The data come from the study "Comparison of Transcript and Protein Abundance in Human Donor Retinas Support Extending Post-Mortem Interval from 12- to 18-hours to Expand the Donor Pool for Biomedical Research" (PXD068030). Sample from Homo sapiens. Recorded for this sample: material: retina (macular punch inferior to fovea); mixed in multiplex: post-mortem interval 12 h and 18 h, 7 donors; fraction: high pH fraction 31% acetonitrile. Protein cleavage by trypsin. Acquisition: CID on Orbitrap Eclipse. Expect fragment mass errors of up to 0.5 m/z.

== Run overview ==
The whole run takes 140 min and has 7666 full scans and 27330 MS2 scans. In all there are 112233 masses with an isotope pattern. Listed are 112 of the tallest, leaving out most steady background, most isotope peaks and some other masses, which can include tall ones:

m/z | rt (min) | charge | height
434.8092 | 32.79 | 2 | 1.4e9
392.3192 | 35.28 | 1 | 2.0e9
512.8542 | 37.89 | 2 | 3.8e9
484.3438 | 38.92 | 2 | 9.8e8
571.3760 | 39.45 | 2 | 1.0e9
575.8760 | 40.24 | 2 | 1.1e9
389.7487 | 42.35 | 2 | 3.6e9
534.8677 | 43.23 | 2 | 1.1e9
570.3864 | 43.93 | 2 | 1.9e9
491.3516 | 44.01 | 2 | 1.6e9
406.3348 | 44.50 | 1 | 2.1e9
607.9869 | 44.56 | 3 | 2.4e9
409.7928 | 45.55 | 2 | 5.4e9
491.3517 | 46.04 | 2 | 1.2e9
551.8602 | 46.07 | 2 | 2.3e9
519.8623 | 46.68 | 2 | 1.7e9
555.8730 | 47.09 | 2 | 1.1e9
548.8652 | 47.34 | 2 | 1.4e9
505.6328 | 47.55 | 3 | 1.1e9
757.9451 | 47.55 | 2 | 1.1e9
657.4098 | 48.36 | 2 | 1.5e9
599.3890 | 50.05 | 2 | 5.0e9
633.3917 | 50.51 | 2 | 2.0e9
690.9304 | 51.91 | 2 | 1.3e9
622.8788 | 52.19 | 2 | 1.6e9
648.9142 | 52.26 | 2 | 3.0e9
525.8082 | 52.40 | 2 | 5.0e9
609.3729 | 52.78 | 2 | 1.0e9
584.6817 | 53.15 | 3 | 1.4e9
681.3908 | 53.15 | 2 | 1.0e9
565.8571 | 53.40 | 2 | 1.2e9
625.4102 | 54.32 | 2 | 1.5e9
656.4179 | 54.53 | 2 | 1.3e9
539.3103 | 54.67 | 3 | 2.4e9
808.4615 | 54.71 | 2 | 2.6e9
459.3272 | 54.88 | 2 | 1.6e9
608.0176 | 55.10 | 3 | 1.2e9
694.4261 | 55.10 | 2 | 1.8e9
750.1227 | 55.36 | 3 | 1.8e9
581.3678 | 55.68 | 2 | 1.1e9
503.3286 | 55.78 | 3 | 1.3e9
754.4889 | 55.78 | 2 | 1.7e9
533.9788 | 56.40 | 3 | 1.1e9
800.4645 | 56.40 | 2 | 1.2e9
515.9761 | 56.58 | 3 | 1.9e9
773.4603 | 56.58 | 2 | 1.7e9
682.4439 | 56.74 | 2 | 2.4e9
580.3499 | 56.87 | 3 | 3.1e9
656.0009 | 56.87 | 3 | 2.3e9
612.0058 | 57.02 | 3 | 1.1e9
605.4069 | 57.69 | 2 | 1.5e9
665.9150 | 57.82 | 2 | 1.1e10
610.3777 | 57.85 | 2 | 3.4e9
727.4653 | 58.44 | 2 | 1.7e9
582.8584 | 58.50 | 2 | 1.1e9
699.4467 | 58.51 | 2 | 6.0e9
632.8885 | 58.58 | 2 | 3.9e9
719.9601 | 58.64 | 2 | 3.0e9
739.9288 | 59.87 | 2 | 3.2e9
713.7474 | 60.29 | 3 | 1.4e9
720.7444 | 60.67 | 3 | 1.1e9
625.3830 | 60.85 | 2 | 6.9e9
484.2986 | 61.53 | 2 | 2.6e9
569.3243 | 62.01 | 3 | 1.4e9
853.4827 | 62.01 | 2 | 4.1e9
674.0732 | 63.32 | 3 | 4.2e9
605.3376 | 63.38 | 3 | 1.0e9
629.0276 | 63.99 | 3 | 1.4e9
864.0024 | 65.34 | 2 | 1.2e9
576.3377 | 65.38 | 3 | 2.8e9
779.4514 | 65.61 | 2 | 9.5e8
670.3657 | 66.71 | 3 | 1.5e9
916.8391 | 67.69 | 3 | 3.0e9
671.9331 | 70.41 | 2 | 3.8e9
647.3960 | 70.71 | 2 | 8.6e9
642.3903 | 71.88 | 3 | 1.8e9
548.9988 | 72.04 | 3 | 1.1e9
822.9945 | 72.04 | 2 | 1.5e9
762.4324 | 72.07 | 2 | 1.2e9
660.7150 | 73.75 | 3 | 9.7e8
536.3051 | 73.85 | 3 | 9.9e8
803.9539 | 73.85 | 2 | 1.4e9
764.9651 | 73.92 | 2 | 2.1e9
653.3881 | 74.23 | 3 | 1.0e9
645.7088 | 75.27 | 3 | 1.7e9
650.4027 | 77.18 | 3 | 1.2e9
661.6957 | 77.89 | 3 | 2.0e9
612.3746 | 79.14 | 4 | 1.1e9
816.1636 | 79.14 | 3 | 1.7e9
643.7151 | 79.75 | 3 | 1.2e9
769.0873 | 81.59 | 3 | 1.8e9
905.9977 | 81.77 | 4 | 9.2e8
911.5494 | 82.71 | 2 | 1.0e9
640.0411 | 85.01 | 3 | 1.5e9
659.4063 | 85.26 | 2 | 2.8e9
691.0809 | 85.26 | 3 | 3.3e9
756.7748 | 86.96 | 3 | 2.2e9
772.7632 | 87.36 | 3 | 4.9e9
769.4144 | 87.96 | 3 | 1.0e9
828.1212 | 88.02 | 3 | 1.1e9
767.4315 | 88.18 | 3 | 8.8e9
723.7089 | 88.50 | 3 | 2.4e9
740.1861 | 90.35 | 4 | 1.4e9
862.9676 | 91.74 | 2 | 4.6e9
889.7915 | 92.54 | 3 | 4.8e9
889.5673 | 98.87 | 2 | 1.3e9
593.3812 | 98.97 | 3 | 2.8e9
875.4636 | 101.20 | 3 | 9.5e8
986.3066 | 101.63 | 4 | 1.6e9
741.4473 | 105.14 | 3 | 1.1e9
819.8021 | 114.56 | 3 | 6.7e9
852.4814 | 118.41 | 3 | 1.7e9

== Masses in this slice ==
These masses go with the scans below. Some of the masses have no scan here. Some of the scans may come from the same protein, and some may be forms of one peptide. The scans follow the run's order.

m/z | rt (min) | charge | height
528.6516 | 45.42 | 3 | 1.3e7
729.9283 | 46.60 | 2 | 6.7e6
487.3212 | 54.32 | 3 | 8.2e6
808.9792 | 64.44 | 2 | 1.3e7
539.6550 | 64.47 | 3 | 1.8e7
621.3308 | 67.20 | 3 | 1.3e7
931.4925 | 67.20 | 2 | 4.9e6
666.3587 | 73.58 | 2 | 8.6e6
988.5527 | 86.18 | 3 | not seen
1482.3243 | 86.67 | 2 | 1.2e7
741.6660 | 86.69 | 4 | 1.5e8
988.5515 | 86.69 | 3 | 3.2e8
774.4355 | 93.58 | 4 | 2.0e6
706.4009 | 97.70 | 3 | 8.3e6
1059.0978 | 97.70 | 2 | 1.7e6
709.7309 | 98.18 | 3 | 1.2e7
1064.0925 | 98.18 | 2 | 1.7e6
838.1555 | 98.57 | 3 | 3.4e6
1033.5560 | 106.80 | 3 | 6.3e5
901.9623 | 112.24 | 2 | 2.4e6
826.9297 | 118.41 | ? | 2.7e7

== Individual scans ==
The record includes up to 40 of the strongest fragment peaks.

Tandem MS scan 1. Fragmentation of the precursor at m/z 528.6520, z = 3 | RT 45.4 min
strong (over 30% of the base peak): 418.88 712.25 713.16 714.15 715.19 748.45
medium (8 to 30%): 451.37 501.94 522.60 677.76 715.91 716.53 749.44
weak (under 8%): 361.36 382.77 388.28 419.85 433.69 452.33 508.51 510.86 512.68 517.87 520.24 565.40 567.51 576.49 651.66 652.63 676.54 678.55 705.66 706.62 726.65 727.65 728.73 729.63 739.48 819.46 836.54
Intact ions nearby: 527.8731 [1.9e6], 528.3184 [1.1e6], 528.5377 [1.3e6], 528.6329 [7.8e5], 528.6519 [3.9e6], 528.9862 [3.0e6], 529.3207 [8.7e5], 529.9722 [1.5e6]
Proposed peptide: [TMTpro]-FLRDPEAK[TMTpro] - 99%
Protein: Tubby-related protein 1 (TULP1, O00294)
Labelled peaks:
- y1, 451.37
- y2, 522.60
- y3, 651.66
- y4, 748.45
- b2, 565.40
- b4, 836.54
- b4^2, 418.88
- y4 iso1, 749.44

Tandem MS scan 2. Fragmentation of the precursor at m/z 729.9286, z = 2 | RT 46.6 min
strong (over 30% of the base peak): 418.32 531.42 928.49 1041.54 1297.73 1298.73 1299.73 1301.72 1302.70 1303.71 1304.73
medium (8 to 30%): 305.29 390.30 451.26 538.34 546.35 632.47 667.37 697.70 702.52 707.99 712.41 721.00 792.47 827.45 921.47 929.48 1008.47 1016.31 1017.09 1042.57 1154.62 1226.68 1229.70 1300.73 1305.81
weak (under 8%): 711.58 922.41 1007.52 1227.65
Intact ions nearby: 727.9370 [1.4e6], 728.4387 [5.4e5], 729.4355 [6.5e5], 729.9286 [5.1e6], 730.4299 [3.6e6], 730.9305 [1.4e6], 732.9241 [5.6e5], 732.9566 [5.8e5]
Proposed peptide: [TMTpro]-ILTC[Carbamidomethyl]ESK[TMTpro] - 99%
Protein: Cell adhesion molecule 2 (CADM2, Q8N3J6)
Labelled peaks:
- y1, 451.26
- y2, 538.34
- y3, 667.37
- y4, 827.45
- y5, 928.49
- y6, 1041.54
- b1, 418.32
- b2, 531.42
- b3, 632.47
- b4, 792.47
- b5, 921.47
- b6, 1008.47
- a1, 390.30
- precursor-18^2, 721.00
- b5 iso1, 922.41
- y5 iso1, 929.48
- y6 iso1, 1042.57

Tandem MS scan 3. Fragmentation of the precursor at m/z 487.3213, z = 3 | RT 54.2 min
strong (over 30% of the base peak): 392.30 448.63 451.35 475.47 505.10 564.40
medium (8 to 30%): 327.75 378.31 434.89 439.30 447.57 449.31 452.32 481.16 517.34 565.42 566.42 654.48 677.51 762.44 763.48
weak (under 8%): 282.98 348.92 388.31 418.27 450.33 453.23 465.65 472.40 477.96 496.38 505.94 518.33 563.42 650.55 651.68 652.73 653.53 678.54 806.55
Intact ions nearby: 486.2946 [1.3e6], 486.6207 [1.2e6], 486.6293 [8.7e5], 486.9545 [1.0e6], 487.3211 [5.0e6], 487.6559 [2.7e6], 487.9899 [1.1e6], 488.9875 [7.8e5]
Proposed peptide: [TMTpro]-IVHEILK[TMTpro] - 99%
Protein: Anoctamin-2 (ANO2, Q9NQ90)
Labelled peaks:
- y1, 451.35
- y2, 564.40
- y3, 677.51
- y4, 806.55
- y5^2, 472.40
- b1, 418.27
- b2, 517.34
- b3, 654.48
- b3^2, 327.75
- b4^2, 392.30
- b5^2, 448.63
- b6^2, 505.10
- b6-18^2, 496.38
- y1 iso1, 452.32
- b2 iso1, 518.33
- y2 iso1, 565.42
- y3 iso1, 678.54

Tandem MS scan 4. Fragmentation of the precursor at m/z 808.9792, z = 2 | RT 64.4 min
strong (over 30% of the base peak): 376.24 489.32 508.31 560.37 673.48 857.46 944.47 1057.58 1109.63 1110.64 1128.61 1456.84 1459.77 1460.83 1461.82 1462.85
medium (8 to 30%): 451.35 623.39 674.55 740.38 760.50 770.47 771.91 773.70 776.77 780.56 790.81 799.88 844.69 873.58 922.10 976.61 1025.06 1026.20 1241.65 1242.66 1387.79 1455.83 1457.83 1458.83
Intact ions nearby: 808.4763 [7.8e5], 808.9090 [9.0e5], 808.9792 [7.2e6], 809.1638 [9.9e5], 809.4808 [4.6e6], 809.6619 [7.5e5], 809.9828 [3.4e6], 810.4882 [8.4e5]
Proposed peptide: [TMTpro]-AIALSSFDGK[TMTpro] - 99%
Protein: Tubby-related protein 1 (TULP1, O00294)
Labelled peaks:
- y1, 451.35
- y2, 508.31
- y3, 623.39
- y4, 770.47
- y5, 857.46
- y6, 944.47
- y7, 1057.58
- y8, 1128.61
- y9, 1241.65
- b1, 376.24
- b2, 489.32
- b3, 560.37
- b4, 673.48
- b5, 760.50
- b8, 1109.63
- b7-18, 976.61
- precursor-18^2, 799.88
- b4 iso1, 674.55
- b8 iso1, 1110.64
- y9 iso1, 1242.66

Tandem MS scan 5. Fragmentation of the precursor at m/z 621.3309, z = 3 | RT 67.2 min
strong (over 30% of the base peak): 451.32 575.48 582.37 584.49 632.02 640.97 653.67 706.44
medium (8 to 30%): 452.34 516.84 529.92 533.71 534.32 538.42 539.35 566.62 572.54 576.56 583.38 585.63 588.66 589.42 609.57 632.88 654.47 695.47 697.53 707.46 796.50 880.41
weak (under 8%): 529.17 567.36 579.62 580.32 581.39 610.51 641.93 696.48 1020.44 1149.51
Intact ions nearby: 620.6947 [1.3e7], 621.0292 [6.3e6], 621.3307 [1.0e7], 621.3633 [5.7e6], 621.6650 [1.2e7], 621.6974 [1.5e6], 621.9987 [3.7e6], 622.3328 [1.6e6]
Proposed peptide: [TMTpro]-QMDSNWTLMK[TMTpro] - 99%
Protein: Xaa-Pro aminopeptidase 1 (XPNPEP1, Q9NQW7)
Labelled peaks:
- y1, 451.32
- y2, 582.37
- y3, 695.47
- y4, 796.50
- b5, 880.41
- b6^2, 533.71
- b7^2, 584.49
- b8^2, 640.97
- b9^2, 706.44
- b7-18, 1149.51
- b7-18^2, 575.48
- b8-18^2, 632.02
- b9-18^2, 697.53
- y1 iso1, 452.34
- y2 iso1, 583.38
- y3 iso1, 696.48

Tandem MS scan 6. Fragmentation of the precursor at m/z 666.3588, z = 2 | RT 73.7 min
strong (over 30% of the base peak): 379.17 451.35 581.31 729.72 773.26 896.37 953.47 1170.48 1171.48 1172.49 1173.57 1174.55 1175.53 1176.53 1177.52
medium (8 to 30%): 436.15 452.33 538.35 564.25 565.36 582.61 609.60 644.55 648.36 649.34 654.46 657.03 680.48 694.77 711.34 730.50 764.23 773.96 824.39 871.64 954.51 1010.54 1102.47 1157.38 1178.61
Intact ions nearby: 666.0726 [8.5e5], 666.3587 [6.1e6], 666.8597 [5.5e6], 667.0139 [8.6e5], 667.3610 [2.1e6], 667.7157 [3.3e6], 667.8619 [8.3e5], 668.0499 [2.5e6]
Proposed peptide: [TMTpro]-MQFLEGFR - 99%
Protein: E3 ubiquitin-protein ligase UBR1 (UBR1, Q8IWV7)
Labelled peaks:
- y3, 379.17
- y7, 896.37
- b1, 436.15
- b2, 564.25
- b3, 711.34
- b4, 824.39
- b5, 953.47
- b6, 1010.54
- b5 iso1, 954.51

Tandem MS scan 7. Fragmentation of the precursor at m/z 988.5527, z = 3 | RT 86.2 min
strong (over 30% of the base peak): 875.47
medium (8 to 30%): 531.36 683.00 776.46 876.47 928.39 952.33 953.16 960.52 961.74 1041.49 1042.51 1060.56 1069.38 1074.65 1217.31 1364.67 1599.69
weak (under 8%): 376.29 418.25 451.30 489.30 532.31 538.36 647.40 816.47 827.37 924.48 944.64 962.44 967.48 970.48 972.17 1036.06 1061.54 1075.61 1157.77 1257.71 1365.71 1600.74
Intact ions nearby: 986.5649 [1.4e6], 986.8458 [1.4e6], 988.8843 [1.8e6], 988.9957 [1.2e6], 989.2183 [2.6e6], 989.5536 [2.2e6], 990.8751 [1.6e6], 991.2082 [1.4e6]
Relative to scan 2, this peptide measures about 1504.79 Da heavier. The peaks in common include scan 2's b1, b2, y1, y2, y4, y5 and y6.
Proposed peptide: [TMTpro]-IIPSTPFPQEGQPLILTC[Carbamidomethyl]ESK[TMTpro] - 99%
Protein: Cell adhesion molecule 2 (CADM2, Q8N3J6)
Labelled peaks:
- y1, 451.30
- y2, 538.36
- y4, 827.37
- y5, 928.39
- y6, 1041.49
- y9, 1364.67
- y9^2, 683.00
- y14^2, 952.33
- y16^2, 1074.65
- y19^2, 1217.31
- b1, 418.25
- b2, 531.36
- b5, 816.47
- b7, 1060.56
- b8, 1157.77
- b12, 1599.69
- b15^2, 962.44
- b17^2, 1069.38
- b15-18^2, 953.16
- b2 iso1, 532.31
- y6 iso1, 1042.51
- b7 iso1, 1061.54
- y9 iso1, 1365.71
- b12 iso1, 1600.74

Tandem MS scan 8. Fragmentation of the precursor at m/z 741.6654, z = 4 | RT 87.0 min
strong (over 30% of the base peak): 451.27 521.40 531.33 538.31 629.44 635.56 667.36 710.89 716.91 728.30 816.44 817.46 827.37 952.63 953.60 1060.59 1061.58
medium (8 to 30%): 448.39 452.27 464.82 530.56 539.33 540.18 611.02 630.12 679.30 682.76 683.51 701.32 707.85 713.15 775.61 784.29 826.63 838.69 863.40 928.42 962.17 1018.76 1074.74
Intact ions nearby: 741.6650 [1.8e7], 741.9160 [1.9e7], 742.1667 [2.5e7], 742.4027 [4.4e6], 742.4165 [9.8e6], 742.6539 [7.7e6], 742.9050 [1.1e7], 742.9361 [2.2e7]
Same neutral mass as scan 7, at another charge. Recurring here: scan 7's b7, b15^2, y1, y2, y4, y5, y14^2 and y16^2.
Proposed peptide: [TMTpro]-IIPSTPFPQEGQPLILTC[Carbamidomethyl]ESK[TMTpro] - 99%
Protein: Cell adhesion molecule 2 (CADM2, Q8N3J6)
Labelled peaks:
- y1, 451.27
- y2, 538.31
- y3, 667.36
- y4, 827.37
- y5, 928.42
- y5^2, 464.82
- y6^2, 521.40
- y11^2, 775.61
- y14^2, 952.63
- y16^2, 1074.74
- b2, 531.33
- b5, 816.44
- b7, 1060.59
- b10^2, 707.85
- b15^2, 962.17
- b16^2, 1018.76
- y1 iso1, 452.27
- y2 iso1, 539.33
- b5 iso1, 817.46
- b7 iso1, 1061.58

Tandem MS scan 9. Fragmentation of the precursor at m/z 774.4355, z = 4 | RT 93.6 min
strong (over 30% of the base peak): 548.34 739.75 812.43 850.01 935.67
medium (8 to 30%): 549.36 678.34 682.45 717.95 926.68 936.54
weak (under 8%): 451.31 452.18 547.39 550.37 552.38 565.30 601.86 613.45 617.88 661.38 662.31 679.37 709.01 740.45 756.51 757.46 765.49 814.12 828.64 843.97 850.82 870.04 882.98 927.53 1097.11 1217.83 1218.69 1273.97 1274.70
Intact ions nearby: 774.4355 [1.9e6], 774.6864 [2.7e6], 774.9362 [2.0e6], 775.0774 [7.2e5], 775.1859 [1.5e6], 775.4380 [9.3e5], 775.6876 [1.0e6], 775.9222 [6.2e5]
Proposed peptide: [TMTpro]-LVEQHGSDIWWTLPPEQLLPK[TMTpro] - 85%; else anything else - 15%
Protein: Isoleucine--tRNA ligase, mitochondrial (IARS2, Q9NSE4)
Labelled peaks:
- y1, 451.31
- y2, 548.34
- y3, 661.38
- y8^2, 613.45
- b11^2, 828.64
- b13^2, 935.67
- b16^2, 1097.11
- b18^2, 1217.83
- b13-18^2, 926.68
- y2 iso1, 549.36

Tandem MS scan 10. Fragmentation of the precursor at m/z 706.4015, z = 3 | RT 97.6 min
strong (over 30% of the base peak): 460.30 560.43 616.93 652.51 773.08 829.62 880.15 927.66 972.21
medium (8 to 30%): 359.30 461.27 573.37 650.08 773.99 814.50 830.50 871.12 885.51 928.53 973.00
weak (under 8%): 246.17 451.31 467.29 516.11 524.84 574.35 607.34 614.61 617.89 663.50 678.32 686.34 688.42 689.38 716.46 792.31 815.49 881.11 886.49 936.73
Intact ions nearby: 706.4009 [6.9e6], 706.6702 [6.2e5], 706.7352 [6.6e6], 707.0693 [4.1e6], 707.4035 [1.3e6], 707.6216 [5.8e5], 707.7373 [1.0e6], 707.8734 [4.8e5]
Proposed peptide: [TMTpro]-INSENADALAQLLTLAR - 90%
Protein: E3 ubiquitin-protein ligase UBR1 (UBR1, Q8IWV7)
Labelled peaks:
- y2, 246.17
- y3, 359.30
- y4, 460.30
- y5, 573.37
- y6, 686.34
- y7, 814.50
- y8, 885.51
- b8^2, 560.43
- b9^2, 616.93
- b10^2, 652.51
- b11^2, 716.46
- b12^2, 773.08
- b13^2, 829.62
- b14^2, 880.15
- b15^2, 936.73
- b16^2, 972.21
- b14-18^2, 871.12
- b15-18^2, 927.66
- y4 iso1, 461.27
- y5 iso1, 574.35
- y7 iso1, 815.49
- y8 iso1, 886.49

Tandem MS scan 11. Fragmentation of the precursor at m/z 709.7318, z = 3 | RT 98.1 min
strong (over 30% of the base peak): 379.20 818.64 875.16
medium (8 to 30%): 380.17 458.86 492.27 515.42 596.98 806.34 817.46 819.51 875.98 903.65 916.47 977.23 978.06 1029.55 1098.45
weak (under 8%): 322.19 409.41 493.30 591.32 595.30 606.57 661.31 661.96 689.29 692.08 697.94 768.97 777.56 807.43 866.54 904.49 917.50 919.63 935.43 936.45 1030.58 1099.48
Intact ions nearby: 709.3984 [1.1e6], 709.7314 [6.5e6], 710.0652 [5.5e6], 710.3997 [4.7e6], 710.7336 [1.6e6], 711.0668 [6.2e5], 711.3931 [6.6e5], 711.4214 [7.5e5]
Proposed peptide: [TMTpro]-QELAAVIYETNVLGFR - 99%
Protein: Tubby-related protein 1 (TULP1, O00294)
Labelled peaks:
- y2, 322.19
- y3, 379.20
- y4, 492.27
- y5, 591.32
- y7, 806.34
- y8, 935.43
- y9, 1098.45
- b5, 817.46
- b6, 916.47
- b6^2, 458.86
- b7, 1029.55
- b7^2, 515.42
- b8^2, 596.98
- b9^2, 661.31
- b11^2, 768.97
- b12^2, 818.64
- b13^2, 875.16
- b14^2, 903.65
- b15^2, 977.23
- y3 iso1, 380.17
- y4 iso1, 493.30
- y7 iso1, 807.43
- b6 iso1, 917.50
- y8 iso1, 936.45
- b7 iso1, 1030.58
- y9 iso1, 1099.48

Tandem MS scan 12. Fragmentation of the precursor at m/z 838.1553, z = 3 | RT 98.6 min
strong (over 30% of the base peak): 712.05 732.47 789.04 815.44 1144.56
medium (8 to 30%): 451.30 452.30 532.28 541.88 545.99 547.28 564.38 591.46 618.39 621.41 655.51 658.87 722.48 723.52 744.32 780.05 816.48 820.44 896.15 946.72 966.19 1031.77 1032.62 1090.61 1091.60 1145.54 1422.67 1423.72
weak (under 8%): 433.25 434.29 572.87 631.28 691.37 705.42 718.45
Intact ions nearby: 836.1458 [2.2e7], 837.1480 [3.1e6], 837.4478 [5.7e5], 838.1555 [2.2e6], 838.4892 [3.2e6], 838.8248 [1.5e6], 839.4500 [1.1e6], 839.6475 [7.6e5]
Proposed peptide: [TMTpro]-SN[Deamidated]LAYDIVQLPTGLTGIK[TMTpro] - 75%; else anything else - 25%
Protein: Heat shock 70 kDa protein 4 (HSPA4, P34932), if the peptide is right
Labelled peaks:
- y1, 451.30
- y2, 564.38
- y3, 621.41
- y4, 722.48
- y8, 1090.61
- y8^2, 545.99
- b4, 691.37
- b7^2, 541.88
- b8^2, 591.46
- b9^2, 655.51
- b10, 1422.67
- b10^2, 712.05
- b14^2, 896.15
- b15^2, 946.72
- b17^2, 1031.77
- y1-18, 433.25
- y1-17, 434.29
- y2-17, 547.28
- y4-17, 705.42
- b16-18^2, 966.19
- y1 iso1, 452.30
- y8 iso1, 1091.60
- b10 iso1, 1423.72

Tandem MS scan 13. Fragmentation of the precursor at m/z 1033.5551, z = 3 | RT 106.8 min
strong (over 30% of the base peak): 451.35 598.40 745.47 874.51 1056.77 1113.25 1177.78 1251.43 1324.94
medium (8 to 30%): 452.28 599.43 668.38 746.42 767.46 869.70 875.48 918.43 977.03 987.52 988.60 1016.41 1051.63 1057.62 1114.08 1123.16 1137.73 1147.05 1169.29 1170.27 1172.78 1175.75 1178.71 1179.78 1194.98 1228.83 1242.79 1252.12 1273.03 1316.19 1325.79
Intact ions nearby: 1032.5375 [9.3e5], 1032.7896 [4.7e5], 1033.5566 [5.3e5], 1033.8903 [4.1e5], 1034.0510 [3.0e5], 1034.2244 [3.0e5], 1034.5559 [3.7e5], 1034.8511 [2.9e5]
Proposed peptide: [TMTpro]-TVYVGNLN[Deamidated]SQTTTADQLLEFFK[TMTpro] - 50%; else [TMTpro]-TVYVGNLNSQ[Deamidated]TTTADQLLEFFK[TMTpro] - 15%; else [TMTpro]-TVYVGN[Deamidated]LNSQTTTADQLLEFFK[TMTpro] - 10%; else anything else - 25%
Too few site-determining ions to place the modification firmly.
Protein: Isoform 2 of Splicing regulatory glutamine/lysine-rich protein 1 (SREK1, Q8WXA9-2) (or a close relative), if the peptide is right
Labelled peaks (top candidate):
- y1, 451.35
- y2, 598.40
- y3, 745.47
- y4, 874.51
- y5, 987.52
- y7, 1228.83
- b3, 668.38
- b4, 767.46
- b7, 1051.63
- b17^2, 1056.77
- b18^2, 1113.25
- b19^2, 1177.78
- b20^2, 1251.43
- b21^2, 1324.94
- b14-18^2, 869.70
- y1 iso1, 452.28
- y2 iso1, 599.43
- y3 iso1, 746.42
- y4 iso1, 875.48
- y5 iso1, 988.60

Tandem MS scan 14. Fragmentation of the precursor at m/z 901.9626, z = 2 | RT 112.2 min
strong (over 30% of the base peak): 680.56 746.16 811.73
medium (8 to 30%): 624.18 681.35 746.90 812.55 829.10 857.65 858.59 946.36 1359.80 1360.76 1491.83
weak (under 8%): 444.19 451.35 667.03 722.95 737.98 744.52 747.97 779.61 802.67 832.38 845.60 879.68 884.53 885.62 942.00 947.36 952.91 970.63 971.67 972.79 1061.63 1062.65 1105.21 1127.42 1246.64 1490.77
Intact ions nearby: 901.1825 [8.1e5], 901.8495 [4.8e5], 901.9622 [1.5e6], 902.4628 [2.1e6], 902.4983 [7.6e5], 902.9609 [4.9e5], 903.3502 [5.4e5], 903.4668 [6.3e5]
Proposed peptide: [TMTpro]-VINLLNC[Carbamidomethyl]DIMMY - 90%
Protein: E3 ubiquitin-protein ligase UBR1 (UBR1, Q8IWV7)
Labelled peaks:
- y3, 444.19
- y6, 832.38
- y7, 946.36
- b4, 744.52
- b5, 857.65
- b6, 971.67
- b8, 1246.64
- b9, 1359.80
- b10, 1490.77
- b5 iso1, 858.59
- y7 iso1, 947.36

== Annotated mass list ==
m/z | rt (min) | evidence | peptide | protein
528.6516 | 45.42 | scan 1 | [TMTpro]-FLRDPEAK[TMTpro] | TULP1
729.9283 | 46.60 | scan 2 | [TMTpro]-ILTC[Carbamidomethyl]ESK[TMTpro] | CADM2
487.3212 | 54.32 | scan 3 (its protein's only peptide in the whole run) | [TMTpro]-IVHEILK[TMTpro] | ANO2 (rests on one peptide)
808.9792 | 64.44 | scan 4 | [TMTpro]-AIALSSFDGK[TMTpro] | TULP1
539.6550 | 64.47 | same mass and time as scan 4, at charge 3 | [TMTpro]-AIALSSFDGK[TMTpro] | TULP1
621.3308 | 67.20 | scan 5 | [TMTpro]-QMDSNWTLMK[TMTpro] | XPNPEP1
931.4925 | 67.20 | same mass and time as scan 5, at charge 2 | [TMTpro]-QMDSNWTLMK[TMTpro] | XPNPEP1
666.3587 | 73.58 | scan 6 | [TMTpro]-MQFLEGFR | UBR1
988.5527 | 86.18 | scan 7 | [TMTpro]-IIPSTPFPQEGQPLILTC[Carbamidomethyl]ESK[TMTpro] | CADM2
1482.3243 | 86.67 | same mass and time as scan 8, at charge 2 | [TMTpro]-IIPSTPFPQEGQPLILTC[Carbamidomethyl]ESK[TMTpro] | CADM2
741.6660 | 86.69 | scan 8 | [TMTpro]-IIPSTPFPQEGQPLILTC[Carbamidomethyl]ESK[TMTpro] | CADM2
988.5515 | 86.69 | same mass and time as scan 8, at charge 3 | [TMTpro]-IIPSTPFPQEGQPLILTC[Carbamidomethyl]ESK[TMTpro] | CADM2
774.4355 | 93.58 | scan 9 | [TMTpro]-LVEQHGSDIWWTLPPEQLLPK[TMTpro] | IARS2
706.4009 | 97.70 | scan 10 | [TMTpro]-INSENADALAQLLTLAR | UBR1
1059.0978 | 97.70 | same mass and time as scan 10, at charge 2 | [TMTpro]-INSENADALAQLLTLAR | UBR1
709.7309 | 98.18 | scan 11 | [TMTpro]-QELAAVIYETNVLGFR | TULP1
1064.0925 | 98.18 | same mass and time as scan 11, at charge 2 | [TMTpro]-QELAAVIYETNVLGFR | TULP1
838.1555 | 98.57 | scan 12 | [TMTpro]-SN[Deamidated]LAYDIVQLPTGLTGIK[TMTpro] (uncertain) | HSPA4, if the peptide is right
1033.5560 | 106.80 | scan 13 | [TMTpro]-TVYVGNLN[Deamidated]SQTTTADQLLEFFK[TMTpro] (uncertain) | SREK1 (or a close relative), if the peptide is right
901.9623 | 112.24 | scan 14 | [TMTpro]-VINLLNC[Carbamidomethyl]DIMMY | UBR1
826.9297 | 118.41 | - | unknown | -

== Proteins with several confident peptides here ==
- Scans 1, 4 and 11: 3 peptides of Tubby-related protein 1 (TULP1, O00294). These scans cover residues 91-98, 401-416 and 529-538 of its 542 residues.
- Scans 2, 7 and 8: 2 peptides of Cell adhesion molecule 2 (CADM2, Q8N3J6). These scans cover residues 231-251 of its 435 residues.
- Scans 6, 10 and 14: 3 peptides of E3 ubiquitin-protein ligase UBR1 (UBR1, Q8IWV7). These scans cover residues 496-503, 878-889 and 1218-1234 of its 1749 residues.